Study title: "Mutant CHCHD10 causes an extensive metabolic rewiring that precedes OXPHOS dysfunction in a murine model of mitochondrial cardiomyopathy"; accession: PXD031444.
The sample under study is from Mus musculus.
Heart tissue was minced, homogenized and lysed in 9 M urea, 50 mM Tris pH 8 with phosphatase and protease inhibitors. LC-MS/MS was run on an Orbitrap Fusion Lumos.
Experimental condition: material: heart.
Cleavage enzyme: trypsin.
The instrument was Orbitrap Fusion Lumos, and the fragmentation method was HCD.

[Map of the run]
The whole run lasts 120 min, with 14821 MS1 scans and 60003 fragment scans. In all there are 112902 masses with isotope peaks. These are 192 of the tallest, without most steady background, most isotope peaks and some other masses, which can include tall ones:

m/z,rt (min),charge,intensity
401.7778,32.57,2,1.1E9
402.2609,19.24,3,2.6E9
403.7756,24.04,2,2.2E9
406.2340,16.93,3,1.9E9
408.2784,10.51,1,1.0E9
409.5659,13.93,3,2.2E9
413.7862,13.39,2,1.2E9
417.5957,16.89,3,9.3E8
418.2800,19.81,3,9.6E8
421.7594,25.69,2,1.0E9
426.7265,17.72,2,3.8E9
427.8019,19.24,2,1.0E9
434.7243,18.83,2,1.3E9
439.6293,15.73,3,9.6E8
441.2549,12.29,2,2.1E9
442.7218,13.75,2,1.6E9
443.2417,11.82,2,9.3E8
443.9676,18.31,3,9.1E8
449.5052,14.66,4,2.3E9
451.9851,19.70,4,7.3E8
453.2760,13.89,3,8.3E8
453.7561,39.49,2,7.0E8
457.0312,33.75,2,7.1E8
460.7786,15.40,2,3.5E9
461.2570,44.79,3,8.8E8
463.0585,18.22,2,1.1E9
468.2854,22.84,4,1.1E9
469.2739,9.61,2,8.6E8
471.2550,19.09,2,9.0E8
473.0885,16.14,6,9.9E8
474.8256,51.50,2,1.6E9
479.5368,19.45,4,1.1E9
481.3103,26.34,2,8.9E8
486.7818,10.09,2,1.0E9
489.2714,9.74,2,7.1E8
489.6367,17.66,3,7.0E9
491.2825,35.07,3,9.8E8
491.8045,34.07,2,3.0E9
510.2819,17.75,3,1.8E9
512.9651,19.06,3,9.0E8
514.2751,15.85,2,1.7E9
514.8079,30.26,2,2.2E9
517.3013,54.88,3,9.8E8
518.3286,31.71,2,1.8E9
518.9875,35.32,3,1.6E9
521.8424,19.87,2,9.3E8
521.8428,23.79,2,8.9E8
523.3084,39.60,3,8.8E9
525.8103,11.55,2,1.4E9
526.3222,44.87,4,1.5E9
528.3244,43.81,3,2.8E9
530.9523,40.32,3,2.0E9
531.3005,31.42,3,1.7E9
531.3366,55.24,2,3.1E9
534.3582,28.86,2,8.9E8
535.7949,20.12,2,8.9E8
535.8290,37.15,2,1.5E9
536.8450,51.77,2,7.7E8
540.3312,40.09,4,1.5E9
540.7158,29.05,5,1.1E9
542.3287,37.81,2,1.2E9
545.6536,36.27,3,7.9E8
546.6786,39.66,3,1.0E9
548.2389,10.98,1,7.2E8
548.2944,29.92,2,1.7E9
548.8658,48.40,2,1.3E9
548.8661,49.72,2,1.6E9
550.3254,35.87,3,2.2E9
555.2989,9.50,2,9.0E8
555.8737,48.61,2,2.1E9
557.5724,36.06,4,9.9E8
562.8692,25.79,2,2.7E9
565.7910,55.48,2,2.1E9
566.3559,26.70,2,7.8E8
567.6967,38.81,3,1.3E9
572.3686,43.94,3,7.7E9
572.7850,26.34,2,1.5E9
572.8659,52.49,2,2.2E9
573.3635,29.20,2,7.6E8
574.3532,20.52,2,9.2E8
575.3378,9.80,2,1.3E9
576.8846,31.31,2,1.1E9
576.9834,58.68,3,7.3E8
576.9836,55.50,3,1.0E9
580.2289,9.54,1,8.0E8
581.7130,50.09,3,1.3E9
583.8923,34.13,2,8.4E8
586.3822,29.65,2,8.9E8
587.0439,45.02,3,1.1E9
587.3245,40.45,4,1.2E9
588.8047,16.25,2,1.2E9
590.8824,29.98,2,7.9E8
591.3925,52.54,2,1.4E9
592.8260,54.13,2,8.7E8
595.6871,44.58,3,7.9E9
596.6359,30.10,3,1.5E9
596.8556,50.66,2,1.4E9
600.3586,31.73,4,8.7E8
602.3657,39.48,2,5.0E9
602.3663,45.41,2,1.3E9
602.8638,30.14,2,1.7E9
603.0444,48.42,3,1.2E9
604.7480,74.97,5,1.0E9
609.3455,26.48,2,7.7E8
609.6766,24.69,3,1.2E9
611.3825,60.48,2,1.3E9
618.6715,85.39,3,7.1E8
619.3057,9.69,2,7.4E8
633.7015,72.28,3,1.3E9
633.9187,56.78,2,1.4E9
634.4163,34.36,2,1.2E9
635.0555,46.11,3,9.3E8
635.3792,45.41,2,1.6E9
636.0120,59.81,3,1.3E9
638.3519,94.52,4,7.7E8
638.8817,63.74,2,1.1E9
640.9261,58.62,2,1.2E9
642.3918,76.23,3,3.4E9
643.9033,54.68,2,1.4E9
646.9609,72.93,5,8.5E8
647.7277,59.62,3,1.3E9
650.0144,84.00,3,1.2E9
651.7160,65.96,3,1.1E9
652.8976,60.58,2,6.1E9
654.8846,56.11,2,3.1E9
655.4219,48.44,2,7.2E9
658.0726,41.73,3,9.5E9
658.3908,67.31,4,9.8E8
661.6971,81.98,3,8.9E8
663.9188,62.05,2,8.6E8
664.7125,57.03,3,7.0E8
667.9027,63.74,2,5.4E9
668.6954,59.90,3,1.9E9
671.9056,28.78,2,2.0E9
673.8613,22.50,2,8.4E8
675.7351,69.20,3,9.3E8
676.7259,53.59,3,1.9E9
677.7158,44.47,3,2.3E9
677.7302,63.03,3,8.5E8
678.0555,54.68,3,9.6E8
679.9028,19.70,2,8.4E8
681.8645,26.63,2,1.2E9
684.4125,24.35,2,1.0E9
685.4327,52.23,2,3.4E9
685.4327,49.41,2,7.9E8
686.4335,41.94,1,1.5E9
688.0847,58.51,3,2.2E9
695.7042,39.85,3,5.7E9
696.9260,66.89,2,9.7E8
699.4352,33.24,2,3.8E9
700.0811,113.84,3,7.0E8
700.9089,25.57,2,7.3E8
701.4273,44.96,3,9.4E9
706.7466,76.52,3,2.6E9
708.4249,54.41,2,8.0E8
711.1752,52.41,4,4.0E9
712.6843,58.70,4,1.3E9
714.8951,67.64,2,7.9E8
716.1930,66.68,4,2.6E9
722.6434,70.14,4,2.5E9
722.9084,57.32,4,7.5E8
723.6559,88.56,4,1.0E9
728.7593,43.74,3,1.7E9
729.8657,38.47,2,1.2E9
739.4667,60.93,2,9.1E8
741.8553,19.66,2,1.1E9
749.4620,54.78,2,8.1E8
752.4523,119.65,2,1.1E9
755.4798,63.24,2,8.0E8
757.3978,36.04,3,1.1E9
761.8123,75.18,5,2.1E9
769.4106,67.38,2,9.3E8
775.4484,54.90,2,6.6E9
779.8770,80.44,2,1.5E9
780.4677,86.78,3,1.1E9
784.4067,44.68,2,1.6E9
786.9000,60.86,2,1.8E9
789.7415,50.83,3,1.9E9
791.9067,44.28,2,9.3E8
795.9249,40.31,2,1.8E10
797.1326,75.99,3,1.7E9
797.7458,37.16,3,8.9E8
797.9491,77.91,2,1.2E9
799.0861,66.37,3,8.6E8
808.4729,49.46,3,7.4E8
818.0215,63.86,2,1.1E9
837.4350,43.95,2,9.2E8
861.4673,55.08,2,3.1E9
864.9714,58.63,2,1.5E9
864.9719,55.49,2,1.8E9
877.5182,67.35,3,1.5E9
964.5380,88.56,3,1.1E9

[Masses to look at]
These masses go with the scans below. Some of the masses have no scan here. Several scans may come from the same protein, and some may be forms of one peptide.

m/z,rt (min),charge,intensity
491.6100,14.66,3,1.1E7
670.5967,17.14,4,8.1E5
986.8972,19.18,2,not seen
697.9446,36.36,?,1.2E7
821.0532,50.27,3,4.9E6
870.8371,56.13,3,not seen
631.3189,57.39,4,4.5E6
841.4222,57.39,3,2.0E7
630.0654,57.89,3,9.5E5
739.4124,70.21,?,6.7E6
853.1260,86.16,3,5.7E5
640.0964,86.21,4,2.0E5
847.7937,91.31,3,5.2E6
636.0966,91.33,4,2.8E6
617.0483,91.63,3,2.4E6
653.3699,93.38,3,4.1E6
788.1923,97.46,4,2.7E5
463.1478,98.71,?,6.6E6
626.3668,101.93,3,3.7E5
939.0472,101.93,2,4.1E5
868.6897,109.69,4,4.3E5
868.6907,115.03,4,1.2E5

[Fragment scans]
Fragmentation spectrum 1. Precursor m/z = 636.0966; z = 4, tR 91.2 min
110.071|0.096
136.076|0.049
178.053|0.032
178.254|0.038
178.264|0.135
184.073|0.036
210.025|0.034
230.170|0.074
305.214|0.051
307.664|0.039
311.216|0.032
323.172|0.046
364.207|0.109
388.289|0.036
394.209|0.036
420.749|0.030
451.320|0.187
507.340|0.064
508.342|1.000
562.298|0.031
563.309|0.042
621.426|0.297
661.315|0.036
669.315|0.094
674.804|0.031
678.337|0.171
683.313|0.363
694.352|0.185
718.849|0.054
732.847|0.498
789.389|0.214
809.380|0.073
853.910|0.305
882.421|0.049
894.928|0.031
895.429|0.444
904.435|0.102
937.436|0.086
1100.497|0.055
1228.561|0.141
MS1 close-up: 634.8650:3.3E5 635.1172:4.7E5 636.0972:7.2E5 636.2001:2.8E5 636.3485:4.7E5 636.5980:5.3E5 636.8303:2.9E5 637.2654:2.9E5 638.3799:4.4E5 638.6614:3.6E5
Peak identities: 508.342 -> y2+, 732.847 -> b10++, 895.429 -> b13-H2O++, 683.313 -> b9++, 853.910 -> b12++, 621.426 -> y3+, 789.389 -> b11++, 451.320 -> y1+, 678.337 -> b4+, 1228.561 -> b8+, 904.435 -> b13++, 110.071 -> Imm-H, 937.436 -> b6+, 809.380 -> b5+, 1100.497 -> b7+, 305.214 -> cleaved tag, 136.076 -> Imm-Y, 563.309 -> b3+, 661.315 -> b4-NH3+, 311.216 -> y3++, 674.804 -> b9-NH3++
ID: (+304.21)-GSNDMQYQHVIETLIGK(+304.21), secure, 99%
Source protein: T-complex protein 1 subunit epsilon (Cct5, P80316)

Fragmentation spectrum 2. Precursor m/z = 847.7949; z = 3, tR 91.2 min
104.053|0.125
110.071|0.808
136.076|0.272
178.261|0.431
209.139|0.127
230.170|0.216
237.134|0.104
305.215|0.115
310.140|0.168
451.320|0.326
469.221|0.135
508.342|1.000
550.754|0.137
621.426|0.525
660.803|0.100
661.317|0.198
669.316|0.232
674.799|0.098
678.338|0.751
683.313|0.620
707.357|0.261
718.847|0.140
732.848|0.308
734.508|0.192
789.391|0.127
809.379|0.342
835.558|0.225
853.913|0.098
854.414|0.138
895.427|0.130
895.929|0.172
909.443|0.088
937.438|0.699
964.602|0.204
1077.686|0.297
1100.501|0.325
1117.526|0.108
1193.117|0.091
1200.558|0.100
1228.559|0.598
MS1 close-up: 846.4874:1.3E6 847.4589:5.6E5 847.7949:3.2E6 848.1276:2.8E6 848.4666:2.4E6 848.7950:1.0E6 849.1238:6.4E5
The same neutral mass as scan 1, in a different charge state and at about the same time. Recurring here: that scan's b8+, b9++, b10++, b11++, b12++, y1+, y2+ and y3+.
Peak identities: 508.342 -> y2+, 110.071 -> Imm-H, 678.338 -> b4+, 937.438 -> b6+, 683.313 -> b9++, 1228.559 -> b8+, 621.426 -> y3+, 809.379 -> b5+, 451.320 -> y1+, 1100.501 -> b7+, 732.848 -> b10++, 1077.686 -> y7+, 136.076 -> Imm-Y, 835.558 -> y5+, 964.602 -> y6+, 661.317 -> b4-NH3+, 734.508 -> y4+, 895.929 -> b13-NH3++, 854.414 -> b12++ 13C, 895.427 -> b13-H2O++, 209.139 -> internal-HV-CO, 789.391 -> b11++, 104.053 -> Imm-M, 305.215 -> cleaved tag, 237.134 -> internal-HV, 1200.558 -> a8+, 853.913 -> b12++, 674.799 -> b9-NH3++, 909.443 -> a6+
ID: (+304.21)-GSNDMQYQHVIETLIGK(+304.21), secure, 99%
Source protein: T-complex protein 1 subunit epsilon (Cct5, P80316)

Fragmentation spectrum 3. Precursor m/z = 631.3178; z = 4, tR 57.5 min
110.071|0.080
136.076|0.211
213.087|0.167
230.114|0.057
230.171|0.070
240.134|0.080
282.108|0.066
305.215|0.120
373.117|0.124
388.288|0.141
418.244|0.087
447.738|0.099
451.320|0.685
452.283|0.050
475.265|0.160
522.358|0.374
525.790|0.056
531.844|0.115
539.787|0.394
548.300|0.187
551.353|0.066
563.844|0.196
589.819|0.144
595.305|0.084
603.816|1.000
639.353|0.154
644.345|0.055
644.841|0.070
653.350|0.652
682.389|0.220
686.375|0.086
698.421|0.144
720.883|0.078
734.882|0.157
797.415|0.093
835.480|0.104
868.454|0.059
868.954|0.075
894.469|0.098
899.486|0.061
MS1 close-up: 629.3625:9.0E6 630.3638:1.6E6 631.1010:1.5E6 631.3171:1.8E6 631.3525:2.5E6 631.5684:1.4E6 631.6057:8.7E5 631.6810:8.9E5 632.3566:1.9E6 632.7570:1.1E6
Peak identities: 603.816 -> b7++, 451.320 -> y1+, 653.350 -> b8++, 539.787 -> b6++, 522.358 -> y2+, 682.389 -> y3+, 136.076 -> Imm-Y, 213.087 -> internal-PD, 475.265 -> b5++, 734.882 -> b9++, 698.421 -> b3+, 373.117 -> internal-C(+57.02)PD, 305.215 -> cleaved tag, 835.480 -> b4+, 447.738 -> y5++, 894.469 -> y5+, 797.415 -> y4+, 418.244 -> b4++, 595.305 -> b7-NH3++, 110.071 -> Imm-H, 644.841 -> b8-NH3++, 551.353 -> b2+, 644.345 -> b8-H2O++, 452.283 -> b1+
ID: (+304.21)-FVFHNEQVYC(+57.02)PDC(+57.02)AK(+304.21), secure, 99%
Source protein: Four and a half LIM domains protein 1 (Fhl1, P97447)

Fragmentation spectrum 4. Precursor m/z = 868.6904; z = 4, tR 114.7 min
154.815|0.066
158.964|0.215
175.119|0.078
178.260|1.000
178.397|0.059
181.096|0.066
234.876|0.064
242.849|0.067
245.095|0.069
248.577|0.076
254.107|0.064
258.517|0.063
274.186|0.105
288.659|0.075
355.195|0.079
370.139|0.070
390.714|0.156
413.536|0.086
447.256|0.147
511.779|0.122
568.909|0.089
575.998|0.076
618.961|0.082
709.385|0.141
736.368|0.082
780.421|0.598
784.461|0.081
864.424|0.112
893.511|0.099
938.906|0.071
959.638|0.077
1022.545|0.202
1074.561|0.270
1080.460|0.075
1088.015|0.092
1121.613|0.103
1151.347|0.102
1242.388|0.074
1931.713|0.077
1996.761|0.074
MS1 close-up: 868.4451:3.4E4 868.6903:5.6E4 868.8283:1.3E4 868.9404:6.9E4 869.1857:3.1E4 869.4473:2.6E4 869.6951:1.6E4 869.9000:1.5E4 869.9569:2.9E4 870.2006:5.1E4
Peak identities: 780.421 -> b5+, 1074.561 -> y9+, 1022.545 -> b7+, 709.385 -> b4+, 864.424 -> y7+, 274.186 -> y2+, 1121.613 -> b8+, 893.511 -> b6+, 736.368 -> y6+, 175.119 -> y1+
ID: (+304.21)-AFADALEVIPM(+15.99)ALSENSGM(+15.99)NPIQTMTEVR, probable, 90%
Source protein: T-complex protein 1 subunit epsilon (Cct5, P80316)

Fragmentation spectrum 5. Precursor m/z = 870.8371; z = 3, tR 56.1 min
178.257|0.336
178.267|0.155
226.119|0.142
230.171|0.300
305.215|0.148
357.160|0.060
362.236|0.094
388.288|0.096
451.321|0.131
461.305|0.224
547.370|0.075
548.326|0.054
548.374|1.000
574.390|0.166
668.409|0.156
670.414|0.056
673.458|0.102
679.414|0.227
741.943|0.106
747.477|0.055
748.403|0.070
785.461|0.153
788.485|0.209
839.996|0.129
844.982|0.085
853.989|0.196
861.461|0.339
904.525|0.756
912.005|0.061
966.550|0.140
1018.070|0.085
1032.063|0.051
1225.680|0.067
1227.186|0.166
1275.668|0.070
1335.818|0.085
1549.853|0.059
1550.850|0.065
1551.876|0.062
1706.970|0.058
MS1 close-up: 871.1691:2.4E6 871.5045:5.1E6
Peak identities: 548.374 -> y2+, 904.525 -> y5+, 679.414 -> y3+, 461.305 -> b2+, 788.485 -> b5+, 853.989 -> b10++, 574.390 -> b3+, 668.409 -> b7++, 785.461 -> b9++, 305.215 -> cleaved tag, 226.119 -> internal-PQ, 966.550 -> b12++, 451.321 -> y1+, 741.943 -> b8++, 673.458 -> b4+, 362.236 -> b1+, 1335.818 -> b7+, 844.982 -> b10-H2O++, 912.005 -> y10++, 357.160 -> internal-PQM, 1706.970 -> b10+, 1032.063 -> b13++
ID: (+304.21)-GVIVDK(+304.21)DFSHPQMPK(+304.21), secure, 99%
Source protein: T-complex protein 1 subunit epsilon (Cct5, P80316)

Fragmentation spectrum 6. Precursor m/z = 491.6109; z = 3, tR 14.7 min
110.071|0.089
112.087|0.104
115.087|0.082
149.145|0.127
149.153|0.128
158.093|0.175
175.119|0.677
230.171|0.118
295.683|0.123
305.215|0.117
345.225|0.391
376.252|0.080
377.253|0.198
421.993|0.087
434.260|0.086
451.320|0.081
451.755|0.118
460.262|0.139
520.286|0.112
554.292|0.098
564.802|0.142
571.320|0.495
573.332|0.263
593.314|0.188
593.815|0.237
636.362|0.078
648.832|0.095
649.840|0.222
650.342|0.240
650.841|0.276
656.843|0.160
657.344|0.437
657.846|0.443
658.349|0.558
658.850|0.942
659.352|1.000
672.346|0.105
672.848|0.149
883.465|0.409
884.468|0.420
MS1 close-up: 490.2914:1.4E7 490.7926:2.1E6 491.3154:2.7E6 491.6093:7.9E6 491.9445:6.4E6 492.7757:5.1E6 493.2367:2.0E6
Peak identities: 175.119 -> y1+, 571.320 -> y5+, 884.468 -> y8+ 13C, 883.465 -> y8+, 345.225 -> y3+, 573.332 -> b2-NH3+, 593.815 -> b8++ 13C, 593.314 -> b8++, 158.093 -> y1-NH3+, 564.802 -> b7++, 295.683 -> b2++, 451.755 -> b5++, 305.215 -> cleaved tag, 520.286 -> y9++, 112.087 -> Imm-R-NH3, 554.292 -> y5-NH3+, 434.260 -> b1+
ID: (+304.21)-ERPSQPEGLR, secure, 99%
Source protein: Eukaryotic translation initiation factor 4 gamma 1 (Eif4g1, Q6NZJ6)

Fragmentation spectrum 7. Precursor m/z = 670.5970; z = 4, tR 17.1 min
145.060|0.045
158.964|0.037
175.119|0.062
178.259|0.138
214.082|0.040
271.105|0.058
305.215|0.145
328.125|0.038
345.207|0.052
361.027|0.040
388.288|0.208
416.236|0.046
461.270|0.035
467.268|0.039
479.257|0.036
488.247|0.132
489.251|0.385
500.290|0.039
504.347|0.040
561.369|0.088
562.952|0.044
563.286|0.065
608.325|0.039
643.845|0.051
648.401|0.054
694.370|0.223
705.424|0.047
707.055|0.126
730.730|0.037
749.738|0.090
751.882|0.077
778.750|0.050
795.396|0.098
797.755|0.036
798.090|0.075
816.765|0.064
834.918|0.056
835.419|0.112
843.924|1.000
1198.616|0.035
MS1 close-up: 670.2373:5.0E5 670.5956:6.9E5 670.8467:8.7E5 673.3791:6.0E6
Peak identities: 843.924 -> y16++, 694.370 -> y13++, 305.215 -> cleaved tag, 707.055 -> y17+++, 835.419 -> y16-NH3++, 795.396 -> y15++, 749.738 -> y19+++, 561.369 -> internal-GAK(+304.21), 751.882 -> y14++, 563.286 -> y16+++ 13C, 816.765 -> y22+++, 175.119 -> y1+, 271.105 -> b4-H2O+, 834.918 -> y16-H2O++, 648.401 -> internal-SGAK(+304.21), 643.845 -> y12++, 778.750 -> y20+++, 145.060 -> b2+, 562.952 -> y16+++, 504.347 -> internal-AK(+304.21), 214.082 -> b3-H2O+, 608.325 -> y11++, 500.290 -> y9++, 328.125 -> b5-H2O+, 730.730 -> y18+++, 1198.616 -> y11-NH3+
ID: GSSGGSGAK(+304.21)PSDTASEATRPATLNR, secure, 99%
Source protein: Eukaryotic translation initiation factor 4 gamma 1 (Eif4g1, Q6NZJ6)

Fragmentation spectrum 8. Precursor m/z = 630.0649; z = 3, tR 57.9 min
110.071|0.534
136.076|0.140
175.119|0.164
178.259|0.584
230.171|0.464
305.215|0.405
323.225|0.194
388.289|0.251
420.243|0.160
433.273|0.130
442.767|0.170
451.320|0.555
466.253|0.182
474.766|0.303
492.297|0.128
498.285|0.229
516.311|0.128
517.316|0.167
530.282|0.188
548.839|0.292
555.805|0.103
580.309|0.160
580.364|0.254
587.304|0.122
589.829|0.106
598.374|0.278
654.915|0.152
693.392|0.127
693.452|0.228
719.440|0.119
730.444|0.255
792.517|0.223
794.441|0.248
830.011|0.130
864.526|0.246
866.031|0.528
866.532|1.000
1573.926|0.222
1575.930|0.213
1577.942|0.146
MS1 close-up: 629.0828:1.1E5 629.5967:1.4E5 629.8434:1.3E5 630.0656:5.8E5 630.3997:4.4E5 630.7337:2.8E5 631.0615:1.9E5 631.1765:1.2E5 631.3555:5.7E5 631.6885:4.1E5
Peak identities: 451.320 -> y1+, 305.215 -> cleaved tag, 548.839 -> b4++, 598.374 -> b5++, 580.364 -> y2+, 693.452 -> y3+, 792.517 -> y4+, 420.243 -> b1+, 654.915 -> b6++, 492.297 -> b3++, 719.440 -> b7++
ID: (+304.21)-DK(+304.21)MLVIEK(+304.21), secure, 99%
Source protein: T-complex protein 1 subunit epsilon (Cct5, P80316)

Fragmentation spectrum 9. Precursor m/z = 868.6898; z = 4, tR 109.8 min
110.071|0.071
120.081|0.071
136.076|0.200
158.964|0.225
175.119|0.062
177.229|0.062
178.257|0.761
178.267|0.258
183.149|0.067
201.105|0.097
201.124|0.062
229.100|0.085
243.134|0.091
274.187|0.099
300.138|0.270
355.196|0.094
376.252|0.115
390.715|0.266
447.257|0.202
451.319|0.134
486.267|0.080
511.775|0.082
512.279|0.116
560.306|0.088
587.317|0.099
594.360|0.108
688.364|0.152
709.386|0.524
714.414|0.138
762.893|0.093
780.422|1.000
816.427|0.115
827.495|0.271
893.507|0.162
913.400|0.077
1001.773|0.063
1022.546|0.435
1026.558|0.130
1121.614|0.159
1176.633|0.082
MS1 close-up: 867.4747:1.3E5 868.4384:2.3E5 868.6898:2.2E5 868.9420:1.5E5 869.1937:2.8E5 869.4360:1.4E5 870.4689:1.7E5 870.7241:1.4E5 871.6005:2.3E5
Same precursor as scan 4, but 5 min earlier. A modification may sit on another residue here, which would move the fragments between the two sites. Shared peaks include that scan's b4+, b5+, b6+, b7+, b8+, y1+ and y2+.
Peak identities: 780.422 -> b5+, 709.386 -> b4+, 1022.546 -> b7+, 300.138 -> internal-PMA, 893.507 -> b6+, 1121.614 -> b8+, 688.364 -> y6-CH4SO+, 1026.558 -> y9-CH4SO+, 376.252 -> b1+, 816.427 -> y7-CH4SO+, 594.360 -> b3+, 274.187 -> y2+, 587.317 -> y5-CH4SO+, 486.267 -> y4-H2O+, 913.400 -> y16++, 120.081 -> Imm-F, 175.119 -> y1+
ID: (+304.21)-AFADALEVIPMALSENSGM(+15.99)NPIQTM(+15.99)TEVR, uncertain, 55%; or (+304.21)-AFADALEVIPM(+15.99)ALSENSGMNPIQTM(+15.99)TEVR, outside chance, 20%; or (+304.21)-AFADALEVIPM(+15.99)ALSENSGM(+15.99)NPIQTMTEVR, outside chance, 15%
Source protein: T-complex protein 1 subunit epsilon (Cct5, P80316)

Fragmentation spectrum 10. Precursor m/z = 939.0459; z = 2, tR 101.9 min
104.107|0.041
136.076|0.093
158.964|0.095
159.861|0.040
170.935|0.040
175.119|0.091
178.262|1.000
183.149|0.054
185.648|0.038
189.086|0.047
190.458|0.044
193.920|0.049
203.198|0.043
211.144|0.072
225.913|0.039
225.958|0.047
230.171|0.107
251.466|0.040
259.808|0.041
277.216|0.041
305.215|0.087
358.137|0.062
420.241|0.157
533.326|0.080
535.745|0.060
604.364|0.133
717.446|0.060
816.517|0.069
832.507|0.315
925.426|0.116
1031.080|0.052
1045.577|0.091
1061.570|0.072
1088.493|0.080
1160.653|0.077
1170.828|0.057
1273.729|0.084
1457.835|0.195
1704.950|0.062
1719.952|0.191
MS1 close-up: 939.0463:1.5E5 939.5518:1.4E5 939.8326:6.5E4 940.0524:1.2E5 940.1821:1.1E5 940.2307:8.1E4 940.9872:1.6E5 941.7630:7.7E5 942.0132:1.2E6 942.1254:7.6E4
Peak identities: 832.507 -> y7+, 1457.835 -> y13+, 420.241 -> b1+, 604.364 -> b3+, 1045.577 -> b7+, 175.119 -> y1+, 305.215 -> cleaved tag, 1273.729 -> y11+, 533.326 -> b2+, 1160.653 -> y10+, 1061.570 -> y9+, 816.517 -> b5+, 358.137 -> internal-NDQ, 717.446 -> b4+
ID: (+304.21)-DLALVNDQLLGFVR, secure, 99%
Source protein: Sister chromatid cohesion protein PDS5 homolog A (Pds5a, Q6A026)

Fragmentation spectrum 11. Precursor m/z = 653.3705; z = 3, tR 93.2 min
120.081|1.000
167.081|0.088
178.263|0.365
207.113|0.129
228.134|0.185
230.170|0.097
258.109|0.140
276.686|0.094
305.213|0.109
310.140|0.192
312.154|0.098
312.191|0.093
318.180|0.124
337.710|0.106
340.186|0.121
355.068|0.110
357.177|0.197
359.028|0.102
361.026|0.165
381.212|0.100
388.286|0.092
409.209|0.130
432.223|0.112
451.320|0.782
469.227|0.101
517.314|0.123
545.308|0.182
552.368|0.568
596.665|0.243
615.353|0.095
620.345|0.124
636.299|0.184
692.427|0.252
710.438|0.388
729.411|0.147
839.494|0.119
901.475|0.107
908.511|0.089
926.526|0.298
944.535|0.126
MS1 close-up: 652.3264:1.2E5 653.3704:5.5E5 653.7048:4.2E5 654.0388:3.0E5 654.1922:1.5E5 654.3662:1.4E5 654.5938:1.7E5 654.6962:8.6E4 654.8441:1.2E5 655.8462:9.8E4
Peak identities: 120.081 -> Imm-F, 451.320 -> y1+, 552.368 -> y2+, 710.438 -> y4+, 926.526 -> y6-H2O+, 692.427 -> y4-H2O+, 596.665 -> y14+++, 357.177 -> internal-VQE, 228.134 -> internal-VQ, 545.308 -> b6+, 258.109 -> internal-QE, 944.535 -> y6+, 318.180 -> b3+, 517.314 -> a6+, 839.494 -> y5-H2O+, 305.213 -> cleaved tag, 901.475 -> b9+, 276.686 -> y2++
ID: LGFAGVVQEISFGTTK(+304.21), probable, 90%
Source protein: T-complex protein 1 subunit epsilon (Cct5, P80316)

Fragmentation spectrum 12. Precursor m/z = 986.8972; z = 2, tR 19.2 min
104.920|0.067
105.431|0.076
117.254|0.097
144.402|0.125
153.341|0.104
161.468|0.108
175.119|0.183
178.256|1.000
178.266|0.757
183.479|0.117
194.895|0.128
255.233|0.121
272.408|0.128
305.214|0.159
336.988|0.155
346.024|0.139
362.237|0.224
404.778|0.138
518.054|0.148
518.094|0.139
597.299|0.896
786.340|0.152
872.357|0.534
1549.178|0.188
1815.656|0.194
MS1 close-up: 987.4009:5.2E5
Peak identities: none
ID: no confident match

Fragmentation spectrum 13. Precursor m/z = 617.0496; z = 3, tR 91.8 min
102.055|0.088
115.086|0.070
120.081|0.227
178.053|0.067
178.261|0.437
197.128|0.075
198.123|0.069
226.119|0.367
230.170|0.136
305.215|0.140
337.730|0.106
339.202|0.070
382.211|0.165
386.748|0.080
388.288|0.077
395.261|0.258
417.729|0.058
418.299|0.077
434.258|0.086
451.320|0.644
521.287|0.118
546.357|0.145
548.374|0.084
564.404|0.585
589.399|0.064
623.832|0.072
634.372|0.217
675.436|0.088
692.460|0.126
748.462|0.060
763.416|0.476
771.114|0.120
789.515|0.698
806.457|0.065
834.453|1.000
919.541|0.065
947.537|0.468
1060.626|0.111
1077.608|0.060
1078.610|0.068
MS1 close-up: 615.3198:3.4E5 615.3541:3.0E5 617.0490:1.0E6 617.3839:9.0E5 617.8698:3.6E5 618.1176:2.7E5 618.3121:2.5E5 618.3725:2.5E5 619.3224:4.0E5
Peak identities: 834.453 -> b5+, 789.515 -> y4+, 451.320 -> y1+, 564.404 -> y2+, 763.416 -> b4+, 947.537 -> b6+, 226.119 -> internal-PQ, 395.261 -> y4++, 634.372 -> b3+, 305.215 -> cleaved tag, 692.460 -> y3+, 521.287 -> b2+, 1060.626 -> b7+, 675.436 -> y3-NH3+, 102.055 -> Imm-E, 434.258 -> b1+, 386.748 -> y4-NH3++, 339.202 -> internal-LPQ, 198.123 -> internal-PQ-CO, 919.541 -> a6+, 806.457 -> a5+
ID: (+304.21)-ESLEAILPQLK(+304.21), secure, 99%
Source protein: Interferon-induced protein with tetratricopeptide repeats 3 (Ifit3, Q64345)

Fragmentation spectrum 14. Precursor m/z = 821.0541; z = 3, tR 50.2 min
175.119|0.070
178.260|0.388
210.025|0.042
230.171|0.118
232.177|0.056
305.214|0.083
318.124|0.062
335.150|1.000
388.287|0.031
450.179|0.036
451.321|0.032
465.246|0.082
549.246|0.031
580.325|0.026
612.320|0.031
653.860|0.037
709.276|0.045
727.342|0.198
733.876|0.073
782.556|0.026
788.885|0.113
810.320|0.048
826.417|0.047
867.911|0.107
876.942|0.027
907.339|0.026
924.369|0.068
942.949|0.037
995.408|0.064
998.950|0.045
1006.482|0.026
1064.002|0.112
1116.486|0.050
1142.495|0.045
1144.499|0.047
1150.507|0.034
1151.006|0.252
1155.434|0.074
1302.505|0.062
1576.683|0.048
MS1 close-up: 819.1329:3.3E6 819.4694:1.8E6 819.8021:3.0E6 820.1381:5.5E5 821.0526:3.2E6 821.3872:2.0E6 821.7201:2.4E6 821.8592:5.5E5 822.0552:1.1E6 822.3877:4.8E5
Peak identities: 335.150 -> y2+, 727.342 -> b3+, 1064.002 -> b12++, 867.911 -> y11++, 305.214 -> cleaved tag, 465.246 -> b1+, 1155.434 -> y9+, 733.876 -> b6++, 175.119 -> y1+, 924.369 -> y7+, 995.408 -> y8+, 1302.505 -> y10+, 318.124 -> y2-NH3+, 810.320 -> y6+, 826.417 -> b8++, 709.276 -> y5+, 998.950 -> y13++, 653.860 -> b5++, 450.179 -> y3+, 549.246 -> y4+, 612.320 -> b2+, 876.942 -> b9++, 1006.482 -> b11++, 580.325 -> b4++, 907.339 -> y7-NH3+
ID: (+304.21)-C(+57.02)FDK(+304.21)FC(+57.02)ANTC(+57.02)VDC(+57.02)R, secure, 99%
Source protein: Four and a half LIM domains protein 1 (Fhl1, P97447)

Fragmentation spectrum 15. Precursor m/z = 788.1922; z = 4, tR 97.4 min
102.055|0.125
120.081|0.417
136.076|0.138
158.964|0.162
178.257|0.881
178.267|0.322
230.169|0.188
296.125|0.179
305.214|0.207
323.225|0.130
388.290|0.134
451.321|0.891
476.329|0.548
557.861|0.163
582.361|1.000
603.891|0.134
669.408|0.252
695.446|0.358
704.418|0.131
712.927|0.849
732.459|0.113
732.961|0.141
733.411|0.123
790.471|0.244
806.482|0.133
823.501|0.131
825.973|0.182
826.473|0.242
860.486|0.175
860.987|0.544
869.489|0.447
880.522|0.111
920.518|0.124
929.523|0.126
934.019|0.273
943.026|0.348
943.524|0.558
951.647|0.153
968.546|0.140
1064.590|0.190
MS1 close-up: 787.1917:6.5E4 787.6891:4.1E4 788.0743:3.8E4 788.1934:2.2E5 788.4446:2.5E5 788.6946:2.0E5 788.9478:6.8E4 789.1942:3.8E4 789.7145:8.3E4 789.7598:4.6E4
Peak identities: 582.361 -> y2+, 451.321 -> y1+, 712.927 -> b8++, 943.524 -> b12++ 13C, 476.329 -> b3++, 869.489 -> b11++, 120.081 -> Imm-F, 695.446 -> y3+, 943.026 -> b12++, 934.019 -> b12-H2O++, 669.408 -> b7++, 826.473 -> b10++ 13C, 305.214 -> cleaved tag, 825.973 -> b10++, 860.486 -> b11-H2O++, 951.647 -> b3+, 603.891 -> b6++, 806.482 -> y4-NH3+, 704.418 -> b8-NH3++, 823.501 -> y4+, 102.055 -> Imm-E
ID: (+304.21)-TLK(+304.21)PGTMSPESFLEEAQIMK(+304.21), secure, 99%
Source protein: Tyrosine-protein kinase Fyn (Fyn, P39688)

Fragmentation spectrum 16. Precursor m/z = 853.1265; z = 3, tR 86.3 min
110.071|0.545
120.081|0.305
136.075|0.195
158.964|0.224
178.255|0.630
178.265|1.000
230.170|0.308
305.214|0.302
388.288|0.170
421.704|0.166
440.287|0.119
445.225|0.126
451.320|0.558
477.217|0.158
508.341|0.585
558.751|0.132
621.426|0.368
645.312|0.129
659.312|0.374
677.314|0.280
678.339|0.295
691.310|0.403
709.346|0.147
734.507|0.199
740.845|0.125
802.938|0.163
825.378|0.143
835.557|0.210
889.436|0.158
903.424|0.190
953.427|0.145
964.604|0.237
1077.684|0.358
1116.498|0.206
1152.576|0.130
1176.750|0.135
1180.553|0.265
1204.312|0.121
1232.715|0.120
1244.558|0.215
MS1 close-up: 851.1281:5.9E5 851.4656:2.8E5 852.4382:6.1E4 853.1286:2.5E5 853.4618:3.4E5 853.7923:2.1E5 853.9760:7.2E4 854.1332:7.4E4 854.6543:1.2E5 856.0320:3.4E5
Relative to scan 2, this peptide measures about 15.99 Da heavier. The peaks in common include scan 2's b4+, y1+, y2+, y3+, y4+, y5+, y6+ and y7+. Moved by the same mass, divided by the ion's charge: that scan's b5+ to 825.378, b6+ to 953.427, b7+ to 1116.498, b8+ to 1244.558, b9++ to 691.310.
Peak identities: 508.341 -> y2+, 451.320 -> y1+, 110.071 -> Imm-H, 691.310 -> b9++, 621.426 -> y3+, 1077.684 -> y7+, 305.214 -> cleaved tag, 678.339 -> b4+, 1180.553 -> b8-CH4SO+, 964.604 -> y6+, 1244.558 -> b8+, 835.557 -> y5+, 1116.498 -> b7+, 734.507 -> y4+, 136.075 -> Imm-Y, 903.424 -> b13-H2O++, 889.436 -> b6-CH4SO+, 953.427 -> b6+, 825.378 -> b5+, 1176.750 -> y8+, 740.845 -> b10++
ID: (+304.21)-GSNDM(+15.99)QYQHVIETLIGK(+304.21), secure, 99%
Source protein: T-complex protein 1 subunit epsilon (Cct5, P80316)

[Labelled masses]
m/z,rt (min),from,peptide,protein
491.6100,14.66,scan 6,(+304.21)-ERPSQPEGLR,Eif4g1
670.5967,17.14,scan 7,GSSGGSGAK(+304.21)PSDTASEATRPATLNR,Eif4g1
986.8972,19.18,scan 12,unknown,-
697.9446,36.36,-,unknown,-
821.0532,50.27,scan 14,(+304.21)-C(+57.02)FDK(+304.21)FC(+57.02)ANTC(+57.02)VDC(+57.02)R,Fhl1
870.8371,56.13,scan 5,(+304.21)-GVIVDK(+304.21)DFSHPQMPK(+304.21),Cct5
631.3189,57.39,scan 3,(+304.21)-FVFHNEQVYC(+57.02)PDC(+57.02)AK(+304.21),Fhl1
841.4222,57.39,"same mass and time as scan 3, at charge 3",(+304.21)-FVFHNEQVYC(+57.02)PDC(+57.02)AK(+304.21),Fhl1
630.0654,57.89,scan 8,(+304.21)-DK(+304.21)MLVIEK(+304.21),Cct5
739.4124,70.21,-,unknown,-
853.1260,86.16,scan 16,(+304.21)-GSNDM(+15.99)QYQHVIETLIGK(+304.21),Cct5
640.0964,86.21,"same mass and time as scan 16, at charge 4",(+304.21)-GSNDM(+15.99)QYQHVIETLIGK(+304.21),Cct5
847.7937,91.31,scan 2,(+304.21)-GSNDMQYQHVIETLIGK(+304.21),Cct5
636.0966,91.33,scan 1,(+304.21)-GSNDMQYQHVIETLIGK(+304.21),Cct5
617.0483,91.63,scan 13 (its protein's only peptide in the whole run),(+304.21)-ESLEAILPQLK(+304.21),Ifit3 (rests on one peptide)
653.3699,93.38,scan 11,LGFAGVVQEISFGTTK(+304.21),Cct5
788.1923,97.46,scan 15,(+304.21)-TLK(+304.21)PGTMSPESFLEEAQIMK(+304.21),Fyn
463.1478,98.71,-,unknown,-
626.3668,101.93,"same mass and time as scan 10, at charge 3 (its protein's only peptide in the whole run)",(+304.21)-DLALVNDQLLGFVR,Pds5a (rests on one peptide)
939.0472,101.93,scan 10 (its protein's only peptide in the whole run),(+304.21)-DLALVNDQLLGFVR,Pds5a (rests on one peptide)
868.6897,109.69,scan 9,(+304.21)-AFADALEVIPMALSENSGM(+15.99)NPIQTM(+15.99)TEVR (site uncertain),Cct5
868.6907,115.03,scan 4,(+304.21)-AFADALEVIPM(+15.99)ALSENSGM(+15.99)NPIQTMTEVR,Cct5

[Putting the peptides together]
- Scans 1, 2, 4, 5, 8, 9, 11 and 16: 5 peptides of T-complex protein 1 subunit epsilon (Cct5, P80316). These scans cover residues 227-241, 353-376, 450-478 and 497-513 of its 541 residues.
- Scans 3 and 14: 2 peptides of Four and a half LIM domains protein 1 (Fhl1, P97447). These scans cover residues 31-44 and 264-278 of its 280 residues.
- Scans 6 and 7: 2 peptides of Eukaryotic translation initiation factor 4 gamma 1 (Eif4g1, Q6NZJ6). These scans cover residues 1100-1124 and 1198-1207 of its 1600 residues.